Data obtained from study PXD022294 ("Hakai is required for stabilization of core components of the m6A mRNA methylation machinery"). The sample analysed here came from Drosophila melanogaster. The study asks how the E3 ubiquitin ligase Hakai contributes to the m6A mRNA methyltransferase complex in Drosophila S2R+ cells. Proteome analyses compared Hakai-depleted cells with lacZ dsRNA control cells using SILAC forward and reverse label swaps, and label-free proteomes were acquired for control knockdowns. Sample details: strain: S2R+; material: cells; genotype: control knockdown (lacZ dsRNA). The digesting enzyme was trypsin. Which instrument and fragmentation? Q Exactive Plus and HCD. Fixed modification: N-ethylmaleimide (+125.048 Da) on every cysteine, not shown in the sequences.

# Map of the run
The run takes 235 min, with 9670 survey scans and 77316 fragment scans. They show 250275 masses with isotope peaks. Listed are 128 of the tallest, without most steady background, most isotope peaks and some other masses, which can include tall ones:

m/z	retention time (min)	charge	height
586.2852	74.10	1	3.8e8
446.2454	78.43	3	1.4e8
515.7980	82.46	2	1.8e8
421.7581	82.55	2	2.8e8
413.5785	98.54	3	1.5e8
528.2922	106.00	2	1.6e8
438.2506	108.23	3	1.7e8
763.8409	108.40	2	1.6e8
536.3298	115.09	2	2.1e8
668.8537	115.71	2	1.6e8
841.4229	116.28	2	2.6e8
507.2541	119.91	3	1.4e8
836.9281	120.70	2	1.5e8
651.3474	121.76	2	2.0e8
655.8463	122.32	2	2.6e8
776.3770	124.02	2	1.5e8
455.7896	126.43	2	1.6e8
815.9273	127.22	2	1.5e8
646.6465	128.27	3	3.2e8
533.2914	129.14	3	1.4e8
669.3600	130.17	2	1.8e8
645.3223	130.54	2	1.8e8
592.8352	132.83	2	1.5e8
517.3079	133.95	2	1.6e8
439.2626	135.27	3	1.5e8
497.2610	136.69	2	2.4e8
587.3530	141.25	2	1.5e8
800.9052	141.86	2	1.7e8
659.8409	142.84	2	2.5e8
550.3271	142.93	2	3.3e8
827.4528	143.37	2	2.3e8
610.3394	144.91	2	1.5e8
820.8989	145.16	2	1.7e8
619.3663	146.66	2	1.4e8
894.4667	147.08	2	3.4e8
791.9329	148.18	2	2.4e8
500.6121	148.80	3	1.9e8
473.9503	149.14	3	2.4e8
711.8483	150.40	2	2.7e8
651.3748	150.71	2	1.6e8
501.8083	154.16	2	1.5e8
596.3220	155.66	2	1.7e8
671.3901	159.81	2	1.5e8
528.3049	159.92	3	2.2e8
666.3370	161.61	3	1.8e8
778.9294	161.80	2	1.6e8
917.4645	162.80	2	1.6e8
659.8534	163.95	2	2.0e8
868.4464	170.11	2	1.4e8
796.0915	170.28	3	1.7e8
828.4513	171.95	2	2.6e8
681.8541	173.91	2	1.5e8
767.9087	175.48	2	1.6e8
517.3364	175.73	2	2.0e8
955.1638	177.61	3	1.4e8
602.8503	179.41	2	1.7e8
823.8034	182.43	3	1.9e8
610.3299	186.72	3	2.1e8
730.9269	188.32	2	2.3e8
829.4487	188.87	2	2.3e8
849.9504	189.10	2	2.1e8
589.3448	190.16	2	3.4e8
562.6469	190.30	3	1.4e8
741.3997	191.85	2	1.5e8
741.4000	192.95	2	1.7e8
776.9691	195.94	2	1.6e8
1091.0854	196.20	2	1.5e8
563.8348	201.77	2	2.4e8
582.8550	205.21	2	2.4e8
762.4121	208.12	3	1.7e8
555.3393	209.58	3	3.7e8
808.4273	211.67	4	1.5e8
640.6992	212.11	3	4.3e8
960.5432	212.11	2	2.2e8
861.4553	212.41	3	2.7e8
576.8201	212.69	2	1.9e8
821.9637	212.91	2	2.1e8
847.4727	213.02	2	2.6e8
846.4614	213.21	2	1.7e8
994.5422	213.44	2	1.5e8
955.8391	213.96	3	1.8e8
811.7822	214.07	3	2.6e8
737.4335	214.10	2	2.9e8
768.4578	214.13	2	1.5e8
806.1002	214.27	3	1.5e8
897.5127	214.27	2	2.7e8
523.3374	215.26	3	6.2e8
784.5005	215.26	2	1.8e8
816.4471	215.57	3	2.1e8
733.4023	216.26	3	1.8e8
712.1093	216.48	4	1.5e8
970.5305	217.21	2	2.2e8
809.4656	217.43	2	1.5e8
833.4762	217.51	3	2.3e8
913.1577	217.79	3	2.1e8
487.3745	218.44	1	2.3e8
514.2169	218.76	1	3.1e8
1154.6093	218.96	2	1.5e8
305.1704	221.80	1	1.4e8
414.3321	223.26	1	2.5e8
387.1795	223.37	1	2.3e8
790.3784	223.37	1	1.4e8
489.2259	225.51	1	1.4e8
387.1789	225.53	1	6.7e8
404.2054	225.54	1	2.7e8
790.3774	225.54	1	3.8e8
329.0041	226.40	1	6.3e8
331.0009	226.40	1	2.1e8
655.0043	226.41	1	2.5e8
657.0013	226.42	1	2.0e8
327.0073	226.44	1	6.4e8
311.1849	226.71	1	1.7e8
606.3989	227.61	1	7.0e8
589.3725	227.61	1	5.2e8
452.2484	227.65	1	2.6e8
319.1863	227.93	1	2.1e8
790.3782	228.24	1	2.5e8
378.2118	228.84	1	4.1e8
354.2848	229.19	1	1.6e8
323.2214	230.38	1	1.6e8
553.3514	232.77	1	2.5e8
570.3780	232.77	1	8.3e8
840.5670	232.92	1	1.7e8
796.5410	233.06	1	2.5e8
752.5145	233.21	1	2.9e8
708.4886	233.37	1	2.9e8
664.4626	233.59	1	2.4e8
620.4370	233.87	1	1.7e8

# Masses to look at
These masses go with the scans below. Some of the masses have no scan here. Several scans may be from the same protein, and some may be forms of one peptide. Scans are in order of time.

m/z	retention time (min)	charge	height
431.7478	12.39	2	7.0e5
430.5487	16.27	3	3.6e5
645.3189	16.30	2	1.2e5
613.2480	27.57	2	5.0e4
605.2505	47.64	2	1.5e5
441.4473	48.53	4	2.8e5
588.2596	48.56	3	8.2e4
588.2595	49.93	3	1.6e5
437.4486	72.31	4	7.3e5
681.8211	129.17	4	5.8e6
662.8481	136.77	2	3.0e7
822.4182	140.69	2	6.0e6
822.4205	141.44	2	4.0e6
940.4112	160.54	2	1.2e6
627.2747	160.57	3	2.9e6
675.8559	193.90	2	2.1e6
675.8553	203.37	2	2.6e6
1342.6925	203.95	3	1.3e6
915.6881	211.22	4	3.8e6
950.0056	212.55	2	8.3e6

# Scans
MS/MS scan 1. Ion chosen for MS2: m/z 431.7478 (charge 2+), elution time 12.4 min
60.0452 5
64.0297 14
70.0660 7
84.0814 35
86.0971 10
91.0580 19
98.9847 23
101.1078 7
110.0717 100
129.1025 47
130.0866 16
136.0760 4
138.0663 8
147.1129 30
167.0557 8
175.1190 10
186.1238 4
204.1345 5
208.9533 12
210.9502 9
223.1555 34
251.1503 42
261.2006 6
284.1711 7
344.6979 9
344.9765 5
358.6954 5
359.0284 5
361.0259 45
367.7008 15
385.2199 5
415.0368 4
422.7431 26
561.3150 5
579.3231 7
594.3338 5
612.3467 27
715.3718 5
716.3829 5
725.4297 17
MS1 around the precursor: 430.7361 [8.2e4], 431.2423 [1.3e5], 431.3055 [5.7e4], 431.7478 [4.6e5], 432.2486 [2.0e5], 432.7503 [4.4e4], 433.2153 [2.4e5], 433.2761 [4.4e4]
Top hit: HLINTHK (confident, 99%)
Peak assignments:
  147.1129 y1 +K
  284.1711 y2 +H
  385.2199 y3 +T
  612.3467 y5 +IN
  725.4297 y6 +L
  251.1503 b2 +HL
  579.3231 b5 +INT
  716.3829 b6 +H
  358.6954 b6²⁺
  129.1025 y1-H2O
  130.0866 y1-NH3
  594.3338 y5-H2O
  561.3150 b5-H2O
  223.1555 a2
  422.7431 precursor-H2O²⁺
  84.0814 imm(K-NH3)
  86.0971 imm(L/I)
  101.1078 imm(K)
  110.0717 imm(H)

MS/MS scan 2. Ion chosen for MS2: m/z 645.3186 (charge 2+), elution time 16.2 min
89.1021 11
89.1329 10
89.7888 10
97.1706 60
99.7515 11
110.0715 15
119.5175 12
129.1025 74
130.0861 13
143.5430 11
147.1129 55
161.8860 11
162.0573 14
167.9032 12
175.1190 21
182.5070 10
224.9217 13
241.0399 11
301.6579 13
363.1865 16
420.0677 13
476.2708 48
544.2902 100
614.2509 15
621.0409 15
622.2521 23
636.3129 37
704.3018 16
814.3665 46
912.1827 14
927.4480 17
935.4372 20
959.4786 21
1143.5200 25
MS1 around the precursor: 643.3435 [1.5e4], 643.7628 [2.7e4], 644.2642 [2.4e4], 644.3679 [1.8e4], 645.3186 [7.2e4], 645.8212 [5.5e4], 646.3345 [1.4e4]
Top hit: SDKPRDDISEK (fairly confident, 85%) / something unlisted (doubtful, 15%)
Peak assignments:
  147.1129 y1 +K
  363.1865 y3 +SE
  476.2708 y4 +I
  959.4786 y8
  544.2902 y9²⁺ +K
  814.3665 b7
  927.4480 b8 +I
  1143.5200 b10 +SE
  129.1025 y1-H2O
  130.0861 y1-NH3
  636.3129 precursor-H2O²⁺

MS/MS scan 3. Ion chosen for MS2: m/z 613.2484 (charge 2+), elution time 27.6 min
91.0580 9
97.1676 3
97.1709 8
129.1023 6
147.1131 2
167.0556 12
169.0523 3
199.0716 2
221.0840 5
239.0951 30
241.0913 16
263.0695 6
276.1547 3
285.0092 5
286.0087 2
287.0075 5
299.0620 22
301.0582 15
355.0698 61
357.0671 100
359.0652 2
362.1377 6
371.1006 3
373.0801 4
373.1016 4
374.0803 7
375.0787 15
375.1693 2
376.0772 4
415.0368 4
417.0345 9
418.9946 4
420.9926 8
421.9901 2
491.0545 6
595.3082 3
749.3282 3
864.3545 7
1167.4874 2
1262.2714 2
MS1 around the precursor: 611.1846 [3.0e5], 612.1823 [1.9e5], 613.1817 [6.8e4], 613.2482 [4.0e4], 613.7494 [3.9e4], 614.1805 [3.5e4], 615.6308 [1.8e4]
Top hit: M(+15.99)DVDSEAADEK (fairly confident, 90%)
Peak assignments:
  147.1131 y1 +K
  276.1547 y2 +E
  749.3282 y7
  375.1693 y7²⁺
  864.3545 y8 +D
  263.0695 b2 +M(+15.99)D
  362.1377 b3 +V
  129.1023 y1-H2O
  199.0716 b2-CH4SO

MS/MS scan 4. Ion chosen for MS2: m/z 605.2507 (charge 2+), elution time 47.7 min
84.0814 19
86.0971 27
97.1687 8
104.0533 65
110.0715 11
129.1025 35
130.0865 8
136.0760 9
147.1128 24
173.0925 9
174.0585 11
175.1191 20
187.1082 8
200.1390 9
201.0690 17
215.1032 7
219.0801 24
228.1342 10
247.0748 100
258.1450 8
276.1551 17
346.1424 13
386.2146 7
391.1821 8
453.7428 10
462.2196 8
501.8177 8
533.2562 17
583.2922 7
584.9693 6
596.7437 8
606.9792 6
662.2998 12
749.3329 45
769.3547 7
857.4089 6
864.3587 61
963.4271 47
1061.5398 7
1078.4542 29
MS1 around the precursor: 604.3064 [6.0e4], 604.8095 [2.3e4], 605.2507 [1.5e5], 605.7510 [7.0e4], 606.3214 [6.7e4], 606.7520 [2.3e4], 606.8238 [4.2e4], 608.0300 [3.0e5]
Relative to scan 3, this peptide measures about 16.00 Da lighter. The peaks in common include that scan's y1, y2, y7 and y8. Moved by the same mass: that scan's b2 to 247.0748, b3 to 346.1424.
Top hit: MDVDSEAADEK (confident, 99%)
Peak assignments:
  147.1128 y1 +K
  276.1551 y2 +E
  391.1821 y3 +D
  462.2196 y4 +A
  533.2562 y5 +A
  662.2998 y6 +E
  749.3329 y7 +S
  864.3587 y8 +D
  963.4271 y9 +V
  1078.4542 y10 +D
  247.0748 b2 +MD
  346.1424 b3 +V
  129.1025 y1-H2O
  130.0865 y1-NH3
  258.1450 y2-H2O
  219.0801 a2
  596.7437 precursor-NH3²⁺
  187.1082 int(DV-CO)
  215.1032 int(DV)
  84.0814 imm(K-NH3)
  104.0533 imm(M)

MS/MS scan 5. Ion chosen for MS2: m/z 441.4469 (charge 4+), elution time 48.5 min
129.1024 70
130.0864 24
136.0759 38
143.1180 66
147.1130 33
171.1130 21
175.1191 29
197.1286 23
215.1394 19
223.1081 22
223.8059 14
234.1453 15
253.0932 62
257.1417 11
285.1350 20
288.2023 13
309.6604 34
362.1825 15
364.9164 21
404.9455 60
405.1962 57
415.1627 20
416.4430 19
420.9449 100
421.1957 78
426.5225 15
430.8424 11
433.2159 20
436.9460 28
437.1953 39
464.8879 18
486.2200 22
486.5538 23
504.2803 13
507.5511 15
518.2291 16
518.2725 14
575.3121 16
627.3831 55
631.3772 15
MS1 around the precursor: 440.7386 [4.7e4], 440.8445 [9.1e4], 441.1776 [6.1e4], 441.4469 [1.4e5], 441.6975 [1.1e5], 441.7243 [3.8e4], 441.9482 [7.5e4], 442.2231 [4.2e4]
Top hit: ELHFHM(+15.99)YM(+15.99)EHQTK (fairly confident, 90%)
Peak assignments:
  147.1130 y1 +K
  257.1417 y4²⁺ +HQT
  507.5511 y11³⁺
  129.1024 y1-H2O
  130.0864 y1-NH3
  362.1825 b3-H2O
  215.1394 a2
  436.9460 precursor-H2O⁴⁺
  437.1953 precursor-NH3⁴⁺
  136.0759 imm(Y)

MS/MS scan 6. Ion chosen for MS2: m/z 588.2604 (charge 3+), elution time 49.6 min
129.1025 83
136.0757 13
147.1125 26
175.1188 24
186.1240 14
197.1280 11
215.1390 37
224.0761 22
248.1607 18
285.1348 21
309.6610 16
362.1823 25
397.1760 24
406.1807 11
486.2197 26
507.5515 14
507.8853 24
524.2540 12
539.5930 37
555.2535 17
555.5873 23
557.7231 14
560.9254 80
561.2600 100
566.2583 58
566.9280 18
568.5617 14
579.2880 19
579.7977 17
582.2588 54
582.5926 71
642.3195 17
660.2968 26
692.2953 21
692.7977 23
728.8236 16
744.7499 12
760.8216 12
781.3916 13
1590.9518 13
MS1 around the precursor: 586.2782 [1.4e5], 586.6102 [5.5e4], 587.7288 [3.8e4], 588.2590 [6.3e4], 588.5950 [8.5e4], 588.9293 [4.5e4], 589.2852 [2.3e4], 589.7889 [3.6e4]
Top hit: ELHFHM(+15.99)YM(+15.99)EHQTK (confident, 99%)
Peak assignments:
  147.1125 y1 +K
  248.1607 y2 +T
  642.3195 y5 +EHQ
  692.2953 y10²⁺
  760.8216 y11²⁺ +H
  507.5515 y11³⁺
  406.1807 b6²⁺
  129.1025 y1-H2O
  660.2968 y10-CH4SO²⁺
  728.8236 y11-CH4SO²⁺
  362.1823 b3-H2O
  397.1760 b6-H2O²⁺
  215.1390 a2
  566.9280 precursor-CH4SO³⁺
  582.2588 precursor-H2O³⁺
  136.0757 imm(Y)
  507.8853 y11³⁺ iso1
  582.5926 precursor-H2O³⁺ iso1
  692.7977 y10²⁺ iso1

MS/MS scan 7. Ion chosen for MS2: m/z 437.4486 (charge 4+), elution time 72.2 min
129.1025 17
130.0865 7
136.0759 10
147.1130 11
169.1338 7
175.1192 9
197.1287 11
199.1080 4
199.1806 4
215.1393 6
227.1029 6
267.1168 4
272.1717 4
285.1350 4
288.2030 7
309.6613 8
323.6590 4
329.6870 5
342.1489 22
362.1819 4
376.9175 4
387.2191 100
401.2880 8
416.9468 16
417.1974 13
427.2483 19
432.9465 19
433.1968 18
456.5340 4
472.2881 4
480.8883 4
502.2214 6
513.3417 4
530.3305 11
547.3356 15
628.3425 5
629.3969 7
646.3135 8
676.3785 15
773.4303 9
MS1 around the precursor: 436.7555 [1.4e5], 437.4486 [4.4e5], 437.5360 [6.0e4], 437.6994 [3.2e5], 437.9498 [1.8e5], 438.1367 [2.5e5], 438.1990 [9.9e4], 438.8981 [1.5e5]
Top hit: ELHFHMYM(+15.99)EHQTK (tentative, 60%) / ELHFHM(+15.99)YMEHQTK (doubtful, 30%)
Peak assignments under the best match:
  147.1130 y1 +K
  456.5340 y10³⁺
  502.2214 y11³⁺ +H
  376.9175 y11⁴⁺
  129.1025 y1-H2O
  130.0865 y1-NH3
  362.1819 b3-H2O
  646.3135 b5-H2O
  323.6590 b5-H2O²⁺
  215.1393 a2
  432.9465 precursor-H2O⁴⁺
  433.1968 precursor-NH3⁴⁺
  136.0759 imm(Y)

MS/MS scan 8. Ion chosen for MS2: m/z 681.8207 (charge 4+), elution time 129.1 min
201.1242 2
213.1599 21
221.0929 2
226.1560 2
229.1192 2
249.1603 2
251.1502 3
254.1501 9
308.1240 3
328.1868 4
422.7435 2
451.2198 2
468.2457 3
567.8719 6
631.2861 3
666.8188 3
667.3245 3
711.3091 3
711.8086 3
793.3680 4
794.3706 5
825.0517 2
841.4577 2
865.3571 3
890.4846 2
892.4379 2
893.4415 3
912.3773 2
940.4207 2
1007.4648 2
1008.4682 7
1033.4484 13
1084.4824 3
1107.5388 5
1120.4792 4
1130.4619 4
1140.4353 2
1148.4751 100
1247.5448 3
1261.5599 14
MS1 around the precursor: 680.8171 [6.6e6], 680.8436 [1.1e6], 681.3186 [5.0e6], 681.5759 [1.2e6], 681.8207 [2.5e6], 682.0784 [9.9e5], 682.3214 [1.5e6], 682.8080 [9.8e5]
Top hit: HLIN(+0.98)THKETIDPALCEHCGWR (tentative, 55%) / HLINTHKETIDPALCEHCGWR picked at isotope +1 (doubtful, 10%) / something unlisted (doubtful, 35%)
Peak assignments under the best match:
  912.3773 y6
  1140.4353 y7 +C
  711.3091 y10²⁺ +PAL
  251.1502 b2 +HL
  711.8086 y10²⁺ iso1

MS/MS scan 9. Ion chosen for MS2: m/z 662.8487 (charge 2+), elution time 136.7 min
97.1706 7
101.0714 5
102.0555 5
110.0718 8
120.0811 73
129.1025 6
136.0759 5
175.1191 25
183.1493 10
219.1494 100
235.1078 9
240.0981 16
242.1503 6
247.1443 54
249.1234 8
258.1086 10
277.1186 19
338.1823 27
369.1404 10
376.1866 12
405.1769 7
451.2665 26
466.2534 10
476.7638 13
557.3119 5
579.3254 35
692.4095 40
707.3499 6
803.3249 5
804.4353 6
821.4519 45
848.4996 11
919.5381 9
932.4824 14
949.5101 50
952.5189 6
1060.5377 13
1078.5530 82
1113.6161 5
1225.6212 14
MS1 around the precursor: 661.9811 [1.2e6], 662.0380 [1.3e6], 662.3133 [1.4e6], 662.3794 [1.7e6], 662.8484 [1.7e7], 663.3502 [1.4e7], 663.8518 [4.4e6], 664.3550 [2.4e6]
Top hit: VFEQELQLYR (confident, 99%)
Peak assignments:
  175.1191 y1 +R
  338.1823 y2 +Y
  451.2665 y3 +L
  579.3254 y4 +Q
  692.4095 y5 +L
  821.4519 y6 +E
  949.5101 y7 +Q
  1078.5530 y8 +E
  1225.6212 y9 +F
  247.1443 b2 +VF
  376.1866 b3 +E
  932.4824 y7-NH3
  466.2534 y7-H2O²⁺
  1060.5377 y8-H2O
  219.1494 a2
  240.0981 int(EQ-H2O)
  242.1503 int(LQ)
  249.1234 int(FE-CO)
  258.1086 int(EQ)
  277.1186 int(FE)
  405.1769 int(FEQ)
  101.0714 imm(Q)
  102.0555 imm(E)
  120.0811 imm(F)
  136.0759 imm(Y)

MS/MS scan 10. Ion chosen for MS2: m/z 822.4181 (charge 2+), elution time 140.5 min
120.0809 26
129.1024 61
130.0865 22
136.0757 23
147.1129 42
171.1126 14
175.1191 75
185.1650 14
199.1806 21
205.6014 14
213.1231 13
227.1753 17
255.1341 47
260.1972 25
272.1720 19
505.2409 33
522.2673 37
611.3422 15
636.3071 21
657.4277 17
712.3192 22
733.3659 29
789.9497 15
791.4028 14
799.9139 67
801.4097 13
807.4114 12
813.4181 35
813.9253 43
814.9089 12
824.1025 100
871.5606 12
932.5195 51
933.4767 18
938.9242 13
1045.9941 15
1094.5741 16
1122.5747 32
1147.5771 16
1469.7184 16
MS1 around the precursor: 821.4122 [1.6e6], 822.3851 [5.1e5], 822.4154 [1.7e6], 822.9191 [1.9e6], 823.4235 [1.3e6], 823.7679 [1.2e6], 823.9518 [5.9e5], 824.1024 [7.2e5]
Top hit: CGVNGRPISIPSYR (fairly confident, 90%)
Peak assignments:
  175.1191 y1 +R
  522.2673 y4 +PSY
  932.5195 y8
  712.3192 b6
  1122.5747 b10
  1469.7184 b13 +PSY
  1094.5741 a10
  813.4181 precursor-H2O²⁺
  136.0757 imm(Y)
  813.9253 precursor-H2O²⁺ iso1

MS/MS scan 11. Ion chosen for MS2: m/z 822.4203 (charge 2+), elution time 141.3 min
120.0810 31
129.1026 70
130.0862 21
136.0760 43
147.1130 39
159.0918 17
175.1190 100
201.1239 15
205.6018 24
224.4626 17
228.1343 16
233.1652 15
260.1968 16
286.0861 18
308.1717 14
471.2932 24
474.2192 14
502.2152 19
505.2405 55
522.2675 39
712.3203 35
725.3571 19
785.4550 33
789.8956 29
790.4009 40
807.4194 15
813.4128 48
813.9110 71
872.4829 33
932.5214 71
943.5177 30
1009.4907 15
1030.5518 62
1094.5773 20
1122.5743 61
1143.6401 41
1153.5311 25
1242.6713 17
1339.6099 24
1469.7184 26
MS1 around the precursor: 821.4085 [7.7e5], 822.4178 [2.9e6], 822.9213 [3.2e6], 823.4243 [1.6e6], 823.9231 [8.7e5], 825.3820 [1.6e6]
The same precursor as scan 10. The peaks in common include scan 10's b6, b10, b13, y1, y4 and y8.
Top hit: CGVNGRPISIPSYR (fairly confident, 90%)
Peak assignments:
  175.1190 y1 +R
  522.2675 y4 +PSY
  932.5214 y8
  286.0861 b2 +CG
  712.3203 b6
  1009.4907 b9 +PIS
  1122.5743 b10 +I
  1469.7184 b13 +PSY
  1242.6713 y11-NH3
  1094.5773 a10
  813.4128 precursor-H2O²⁺
  813.9110 precursor-NH3²⁺
  201.1239 int(IS)
  136.0760 imm(Y)

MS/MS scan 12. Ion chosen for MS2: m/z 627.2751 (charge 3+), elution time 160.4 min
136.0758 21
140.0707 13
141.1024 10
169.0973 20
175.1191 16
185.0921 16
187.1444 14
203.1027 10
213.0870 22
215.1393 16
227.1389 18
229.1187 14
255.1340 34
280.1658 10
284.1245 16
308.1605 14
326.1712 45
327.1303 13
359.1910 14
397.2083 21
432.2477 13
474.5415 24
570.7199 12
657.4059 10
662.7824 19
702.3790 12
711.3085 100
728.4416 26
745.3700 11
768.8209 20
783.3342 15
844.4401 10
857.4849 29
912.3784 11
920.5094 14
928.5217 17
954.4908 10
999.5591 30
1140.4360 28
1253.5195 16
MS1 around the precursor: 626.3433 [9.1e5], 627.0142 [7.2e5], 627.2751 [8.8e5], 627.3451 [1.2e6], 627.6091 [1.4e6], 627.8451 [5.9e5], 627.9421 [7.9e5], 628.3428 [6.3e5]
Top hit: ETIDPALCEHCGWR (confident, 99%)
Peak assignments:
  175.1191 y1 +R
  783.3342 y5
  912.3784 y6 +E
  1140.4360 y7 +C
  570.7199 y7²⁺
  1253.5195 y8 +L
  662.7824 y9²⁺ +A
  711.3085 y10²⁺ +P
  768.8209 y11²⁺ +D
  213.0870 b2-H2O
  326.1712 b3-H2O
  203.1027 a2
  141.1024 int(PA-CO)
  169.0973 int(PA)
  187.1444 int(TI-CO)
  215.1393 int(TI)
  229.1187 int(ID)
  284.1245 int(DPA)
  397.2083 int(IDPA)

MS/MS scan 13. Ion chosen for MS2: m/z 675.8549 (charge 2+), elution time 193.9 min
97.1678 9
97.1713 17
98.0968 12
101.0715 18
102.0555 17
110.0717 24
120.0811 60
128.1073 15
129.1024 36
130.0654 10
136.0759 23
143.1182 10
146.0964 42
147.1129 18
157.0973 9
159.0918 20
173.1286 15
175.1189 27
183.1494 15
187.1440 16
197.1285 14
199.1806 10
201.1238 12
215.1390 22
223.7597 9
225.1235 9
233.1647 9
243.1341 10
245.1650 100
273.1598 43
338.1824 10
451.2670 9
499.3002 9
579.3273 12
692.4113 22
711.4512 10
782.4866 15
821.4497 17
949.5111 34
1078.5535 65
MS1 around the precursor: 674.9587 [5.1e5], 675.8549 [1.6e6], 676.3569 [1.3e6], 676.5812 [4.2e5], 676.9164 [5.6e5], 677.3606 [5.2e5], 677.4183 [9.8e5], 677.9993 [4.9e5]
Relative to scan 9, this peptide measures about 26.01 Da heavier. Shared peaks include that scan's y1, y2, y3, y4, y5, y6, y7 and y8. Moved by the same mass: scan 9's b2 to 273.1598.
Top hit: (+26.02)-VFEQELQLYR (leaning, 70%) / something unlisted (doubtful, 30%)
Peak assignments:
  175.1189 y1 +R
  338.1824 y2 +Y
  451.2670 y3 +L
  579.3273 y4 +Q
  692.4113 y5 +L
  821.4497 y6 +E
  949.5111 y7 +Q
  1078.5535 y8 +E
  273.1598 b2 +(+26.02)-VF
  98.0968 a1
  245.1650 a2
  215.1390 int(EL-CO)
  225.1235 int(EL-H2O)
  243.1341 int(EL)
  101.0715 imm(Q)
  102.0555 imm(E)
  120.0811 imm(F)
  136.0759 imm(Y)

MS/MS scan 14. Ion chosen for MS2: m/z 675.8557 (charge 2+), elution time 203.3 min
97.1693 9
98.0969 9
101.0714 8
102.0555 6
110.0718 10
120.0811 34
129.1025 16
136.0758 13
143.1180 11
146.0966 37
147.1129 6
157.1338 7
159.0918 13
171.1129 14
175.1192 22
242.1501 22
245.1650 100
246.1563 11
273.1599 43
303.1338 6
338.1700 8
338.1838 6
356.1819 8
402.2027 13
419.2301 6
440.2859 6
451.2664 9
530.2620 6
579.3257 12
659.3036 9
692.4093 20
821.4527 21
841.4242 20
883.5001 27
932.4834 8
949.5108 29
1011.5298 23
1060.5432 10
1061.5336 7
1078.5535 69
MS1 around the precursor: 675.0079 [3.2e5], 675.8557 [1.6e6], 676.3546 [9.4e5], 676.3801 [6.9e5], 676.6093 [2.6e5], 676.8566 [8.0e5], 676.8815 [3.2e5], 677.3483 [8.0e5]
Against scan 9, this peptide measures about 26.01 Da heavier. Recurring here: scan 9's y1, y2, y3, y4, y5, y6, y7 and y8. Moved by the same mass: scan 9's b2 to 273.1599, b3 to 402.2027.
Top hit: (+26.02)-VFEQELQLYR (leaning, 65%) / something unlisted (doubtful, 35%)
Peak assignments:
  175.1192 y1 +R
  338.1838 y2 +Y
  451.2664 y3 +L
  579.3257 y4 +Q
  692.4093 y5 +L
  821.4527 y6 +E
  949.5108 y7 +Q
  1078.5535 y8 +E
  273.1599 b2 +(+26.02)-VF
  402.2027 b3 +E
  530.2620 b4 +Q
  659.3036 b5 +E
  932.4834 y7-NH3
  1060.5432 y8-H2O
  1061.5336 y8-NH3
  98.0969 a1
  245.1650 a2
  242.1501 int(LQ)
  101.0714 imm(Q)
  102.0555 imm(E)
  120.0811 imm(F)
  136.0758 imm(Y)

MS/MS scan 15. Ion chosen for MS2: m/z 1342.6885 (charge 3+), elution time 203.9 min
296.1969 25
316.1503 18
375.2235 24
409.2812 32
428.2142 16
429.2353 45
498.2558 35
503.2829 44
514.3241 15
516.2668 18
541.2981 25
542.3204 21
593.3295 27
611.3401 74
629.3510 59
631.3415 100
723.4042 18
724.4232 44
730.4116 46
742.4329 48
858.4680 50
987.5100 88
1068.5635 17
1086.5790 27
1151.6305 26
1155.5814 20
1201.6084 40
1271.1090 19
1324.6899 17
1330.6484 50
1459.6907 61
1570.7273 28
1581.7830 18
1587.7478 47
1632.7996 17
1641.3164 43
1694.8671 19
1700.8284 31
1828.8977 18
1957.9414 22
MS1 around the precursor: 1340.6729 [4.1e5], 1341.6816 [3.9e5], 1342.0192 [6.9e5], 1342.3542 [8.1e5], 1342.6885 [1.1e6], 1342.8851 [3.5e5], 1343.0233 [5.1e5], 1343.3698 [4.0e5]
Top hit: ILSDISLPATSAITVQQAQQEQLQEEDVEQVQQEVK picked at isotope +3 (confident, 99%)
Peak assignments:
  375.2235 y3 +EVK
  503.2829 y4 +Q
  631.3415 y5 +Q
  730.4116 y6 +V
  858.4680 y7 +Q
  987.5100 y8 +E
  1086.5790 y9 +V
  1201.6084 y10 +D
  1330.6484 y11 +E
  1459.6907 y12 +E
  1587.7478 y13 +Q
  1700.8284 y14 +L
  1828.8977 y15 +Q
  1957.9414 y16 +E
  1271.1090 y21²⁺
  1641.3164 y29²⁺
  429.2353 b4
  542.3204 b5 +I
  629.3510 b6 +S
  742.4329 b7 +L
  1068.5635 y9-H2O
  1570.7273 y13-NH3
  1632.7996 y29-NH3²⁺
  296.1969 b3-H2O
  611.3401 b6-H2O
  724.4232 b7-H2O
  1151.6305 b12-H2O
  514.3241 a5
  316.1503 int(LSD)
  428.2142 int(PATSA)
  541.2981 int(PATSAI)

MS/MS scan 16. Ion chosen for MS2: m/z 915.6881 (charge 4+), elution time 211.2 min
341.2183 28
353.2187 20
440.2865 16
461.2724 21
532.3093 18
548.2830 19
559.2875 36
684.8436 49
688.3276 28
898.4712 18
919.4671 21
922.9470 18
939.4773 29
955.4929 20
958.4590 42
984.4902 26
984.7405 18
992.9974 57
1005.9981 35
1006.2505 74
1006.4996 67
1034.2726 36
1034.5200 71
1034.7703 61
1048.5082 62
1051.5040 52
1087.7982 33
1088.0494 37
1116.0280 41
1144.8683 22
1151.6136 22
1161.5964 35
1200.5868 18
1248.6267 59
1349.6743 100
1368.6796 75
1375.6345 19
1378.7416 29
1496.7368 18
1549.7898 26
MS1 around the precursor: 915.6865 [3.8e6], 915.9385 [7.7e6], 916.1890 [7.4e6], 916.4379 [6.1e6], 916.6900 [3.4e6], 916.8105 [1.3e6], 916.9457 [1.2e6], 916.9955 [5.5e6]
Top hit: NIADESKESIDNLEWAENLIAESEEQSNKEPK (tentative, 60%) / something unlisted (tentative, 40%)
Peak assignments:
  1375.6345 y12
  922.9470 y16²⁺
  958.4590 y17²⁺ +A
  1051.5040 y18²⁺ +W
  1116.0280 y19²⁺ +E
  1144.8683 y30³⁺

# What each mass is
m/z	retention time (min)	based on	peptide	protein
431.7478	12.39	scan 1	HLINTHK	Cp190
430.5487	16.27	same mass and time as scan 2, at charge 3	SDKPRDDISEK	Cp190
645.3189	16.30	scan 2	SDKPRDDISEK	Cp190
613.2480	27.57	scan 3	M(+15.99)DVDSEAADEK	Cp190
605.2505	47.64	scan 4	MDVDSEAADEK	Cp190
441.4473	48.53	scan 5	ELHFHM(+15.99)YM(+15.99)EHQTK	Cp190
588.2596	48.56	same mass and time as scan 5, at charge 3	ELHFHM(+15.99)YM(+15.99)EHQTK	Cp190
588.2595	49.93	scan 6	ELHFHM(+15.99)YM(+15.99)EHQTK	Cp190
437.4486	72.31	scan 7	ELHFHMYM(+15.99)EHQTK (site uncertain)	Cp190
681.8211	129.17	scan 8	HLIN(+0.98)THKETIDPALCEHCGWR (uncertain)	Cp190, if the peptide is right
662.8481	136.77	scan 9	VFEQELQLYR	Cp190
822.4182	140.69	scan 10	CGVNGRPISIPSYR	Cp190
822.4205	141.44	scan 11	CGVNGRPISIPSYR	Cp190
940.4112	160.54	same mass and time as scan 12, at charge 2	ETIDPALCEHCGWR	Cp190
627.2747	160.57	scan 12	ETIDPALCEHCGWR	Cp190
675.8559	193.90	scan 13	(+26.02)-VFEQELQLYR (uncertain)	Cp190, if the peptide is right
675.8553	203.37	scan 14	(+26.02)-VFEQELQLYR (uncertain)	Cp190, if the peptide is right
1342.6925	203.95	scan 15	ILSDISLPATSAITVQQAQQEQLQEEDVEQVQQEVK picked at isotope +3	Cp190
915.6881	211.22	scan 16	NIADESKESIDNLEWAENLIAESEEQSNKEPK (uncertain)	Cp190, if the peptide is right
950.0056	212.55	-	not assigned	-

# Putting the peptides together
- Scans 1, 2, 3, 4, 5, 6, 7, 9, 10, 11, 12 and 15: 8 peptides of Centrosome-associated zinc finger protein Cp190 (Cp190, Q24478). These scans cover residues 475-488, 493-513, 519-531, 575-584, 633-668, 784-794 and 884-894 of its 1096 residues. Scans 8, 13, 14 and 16 may belong here too.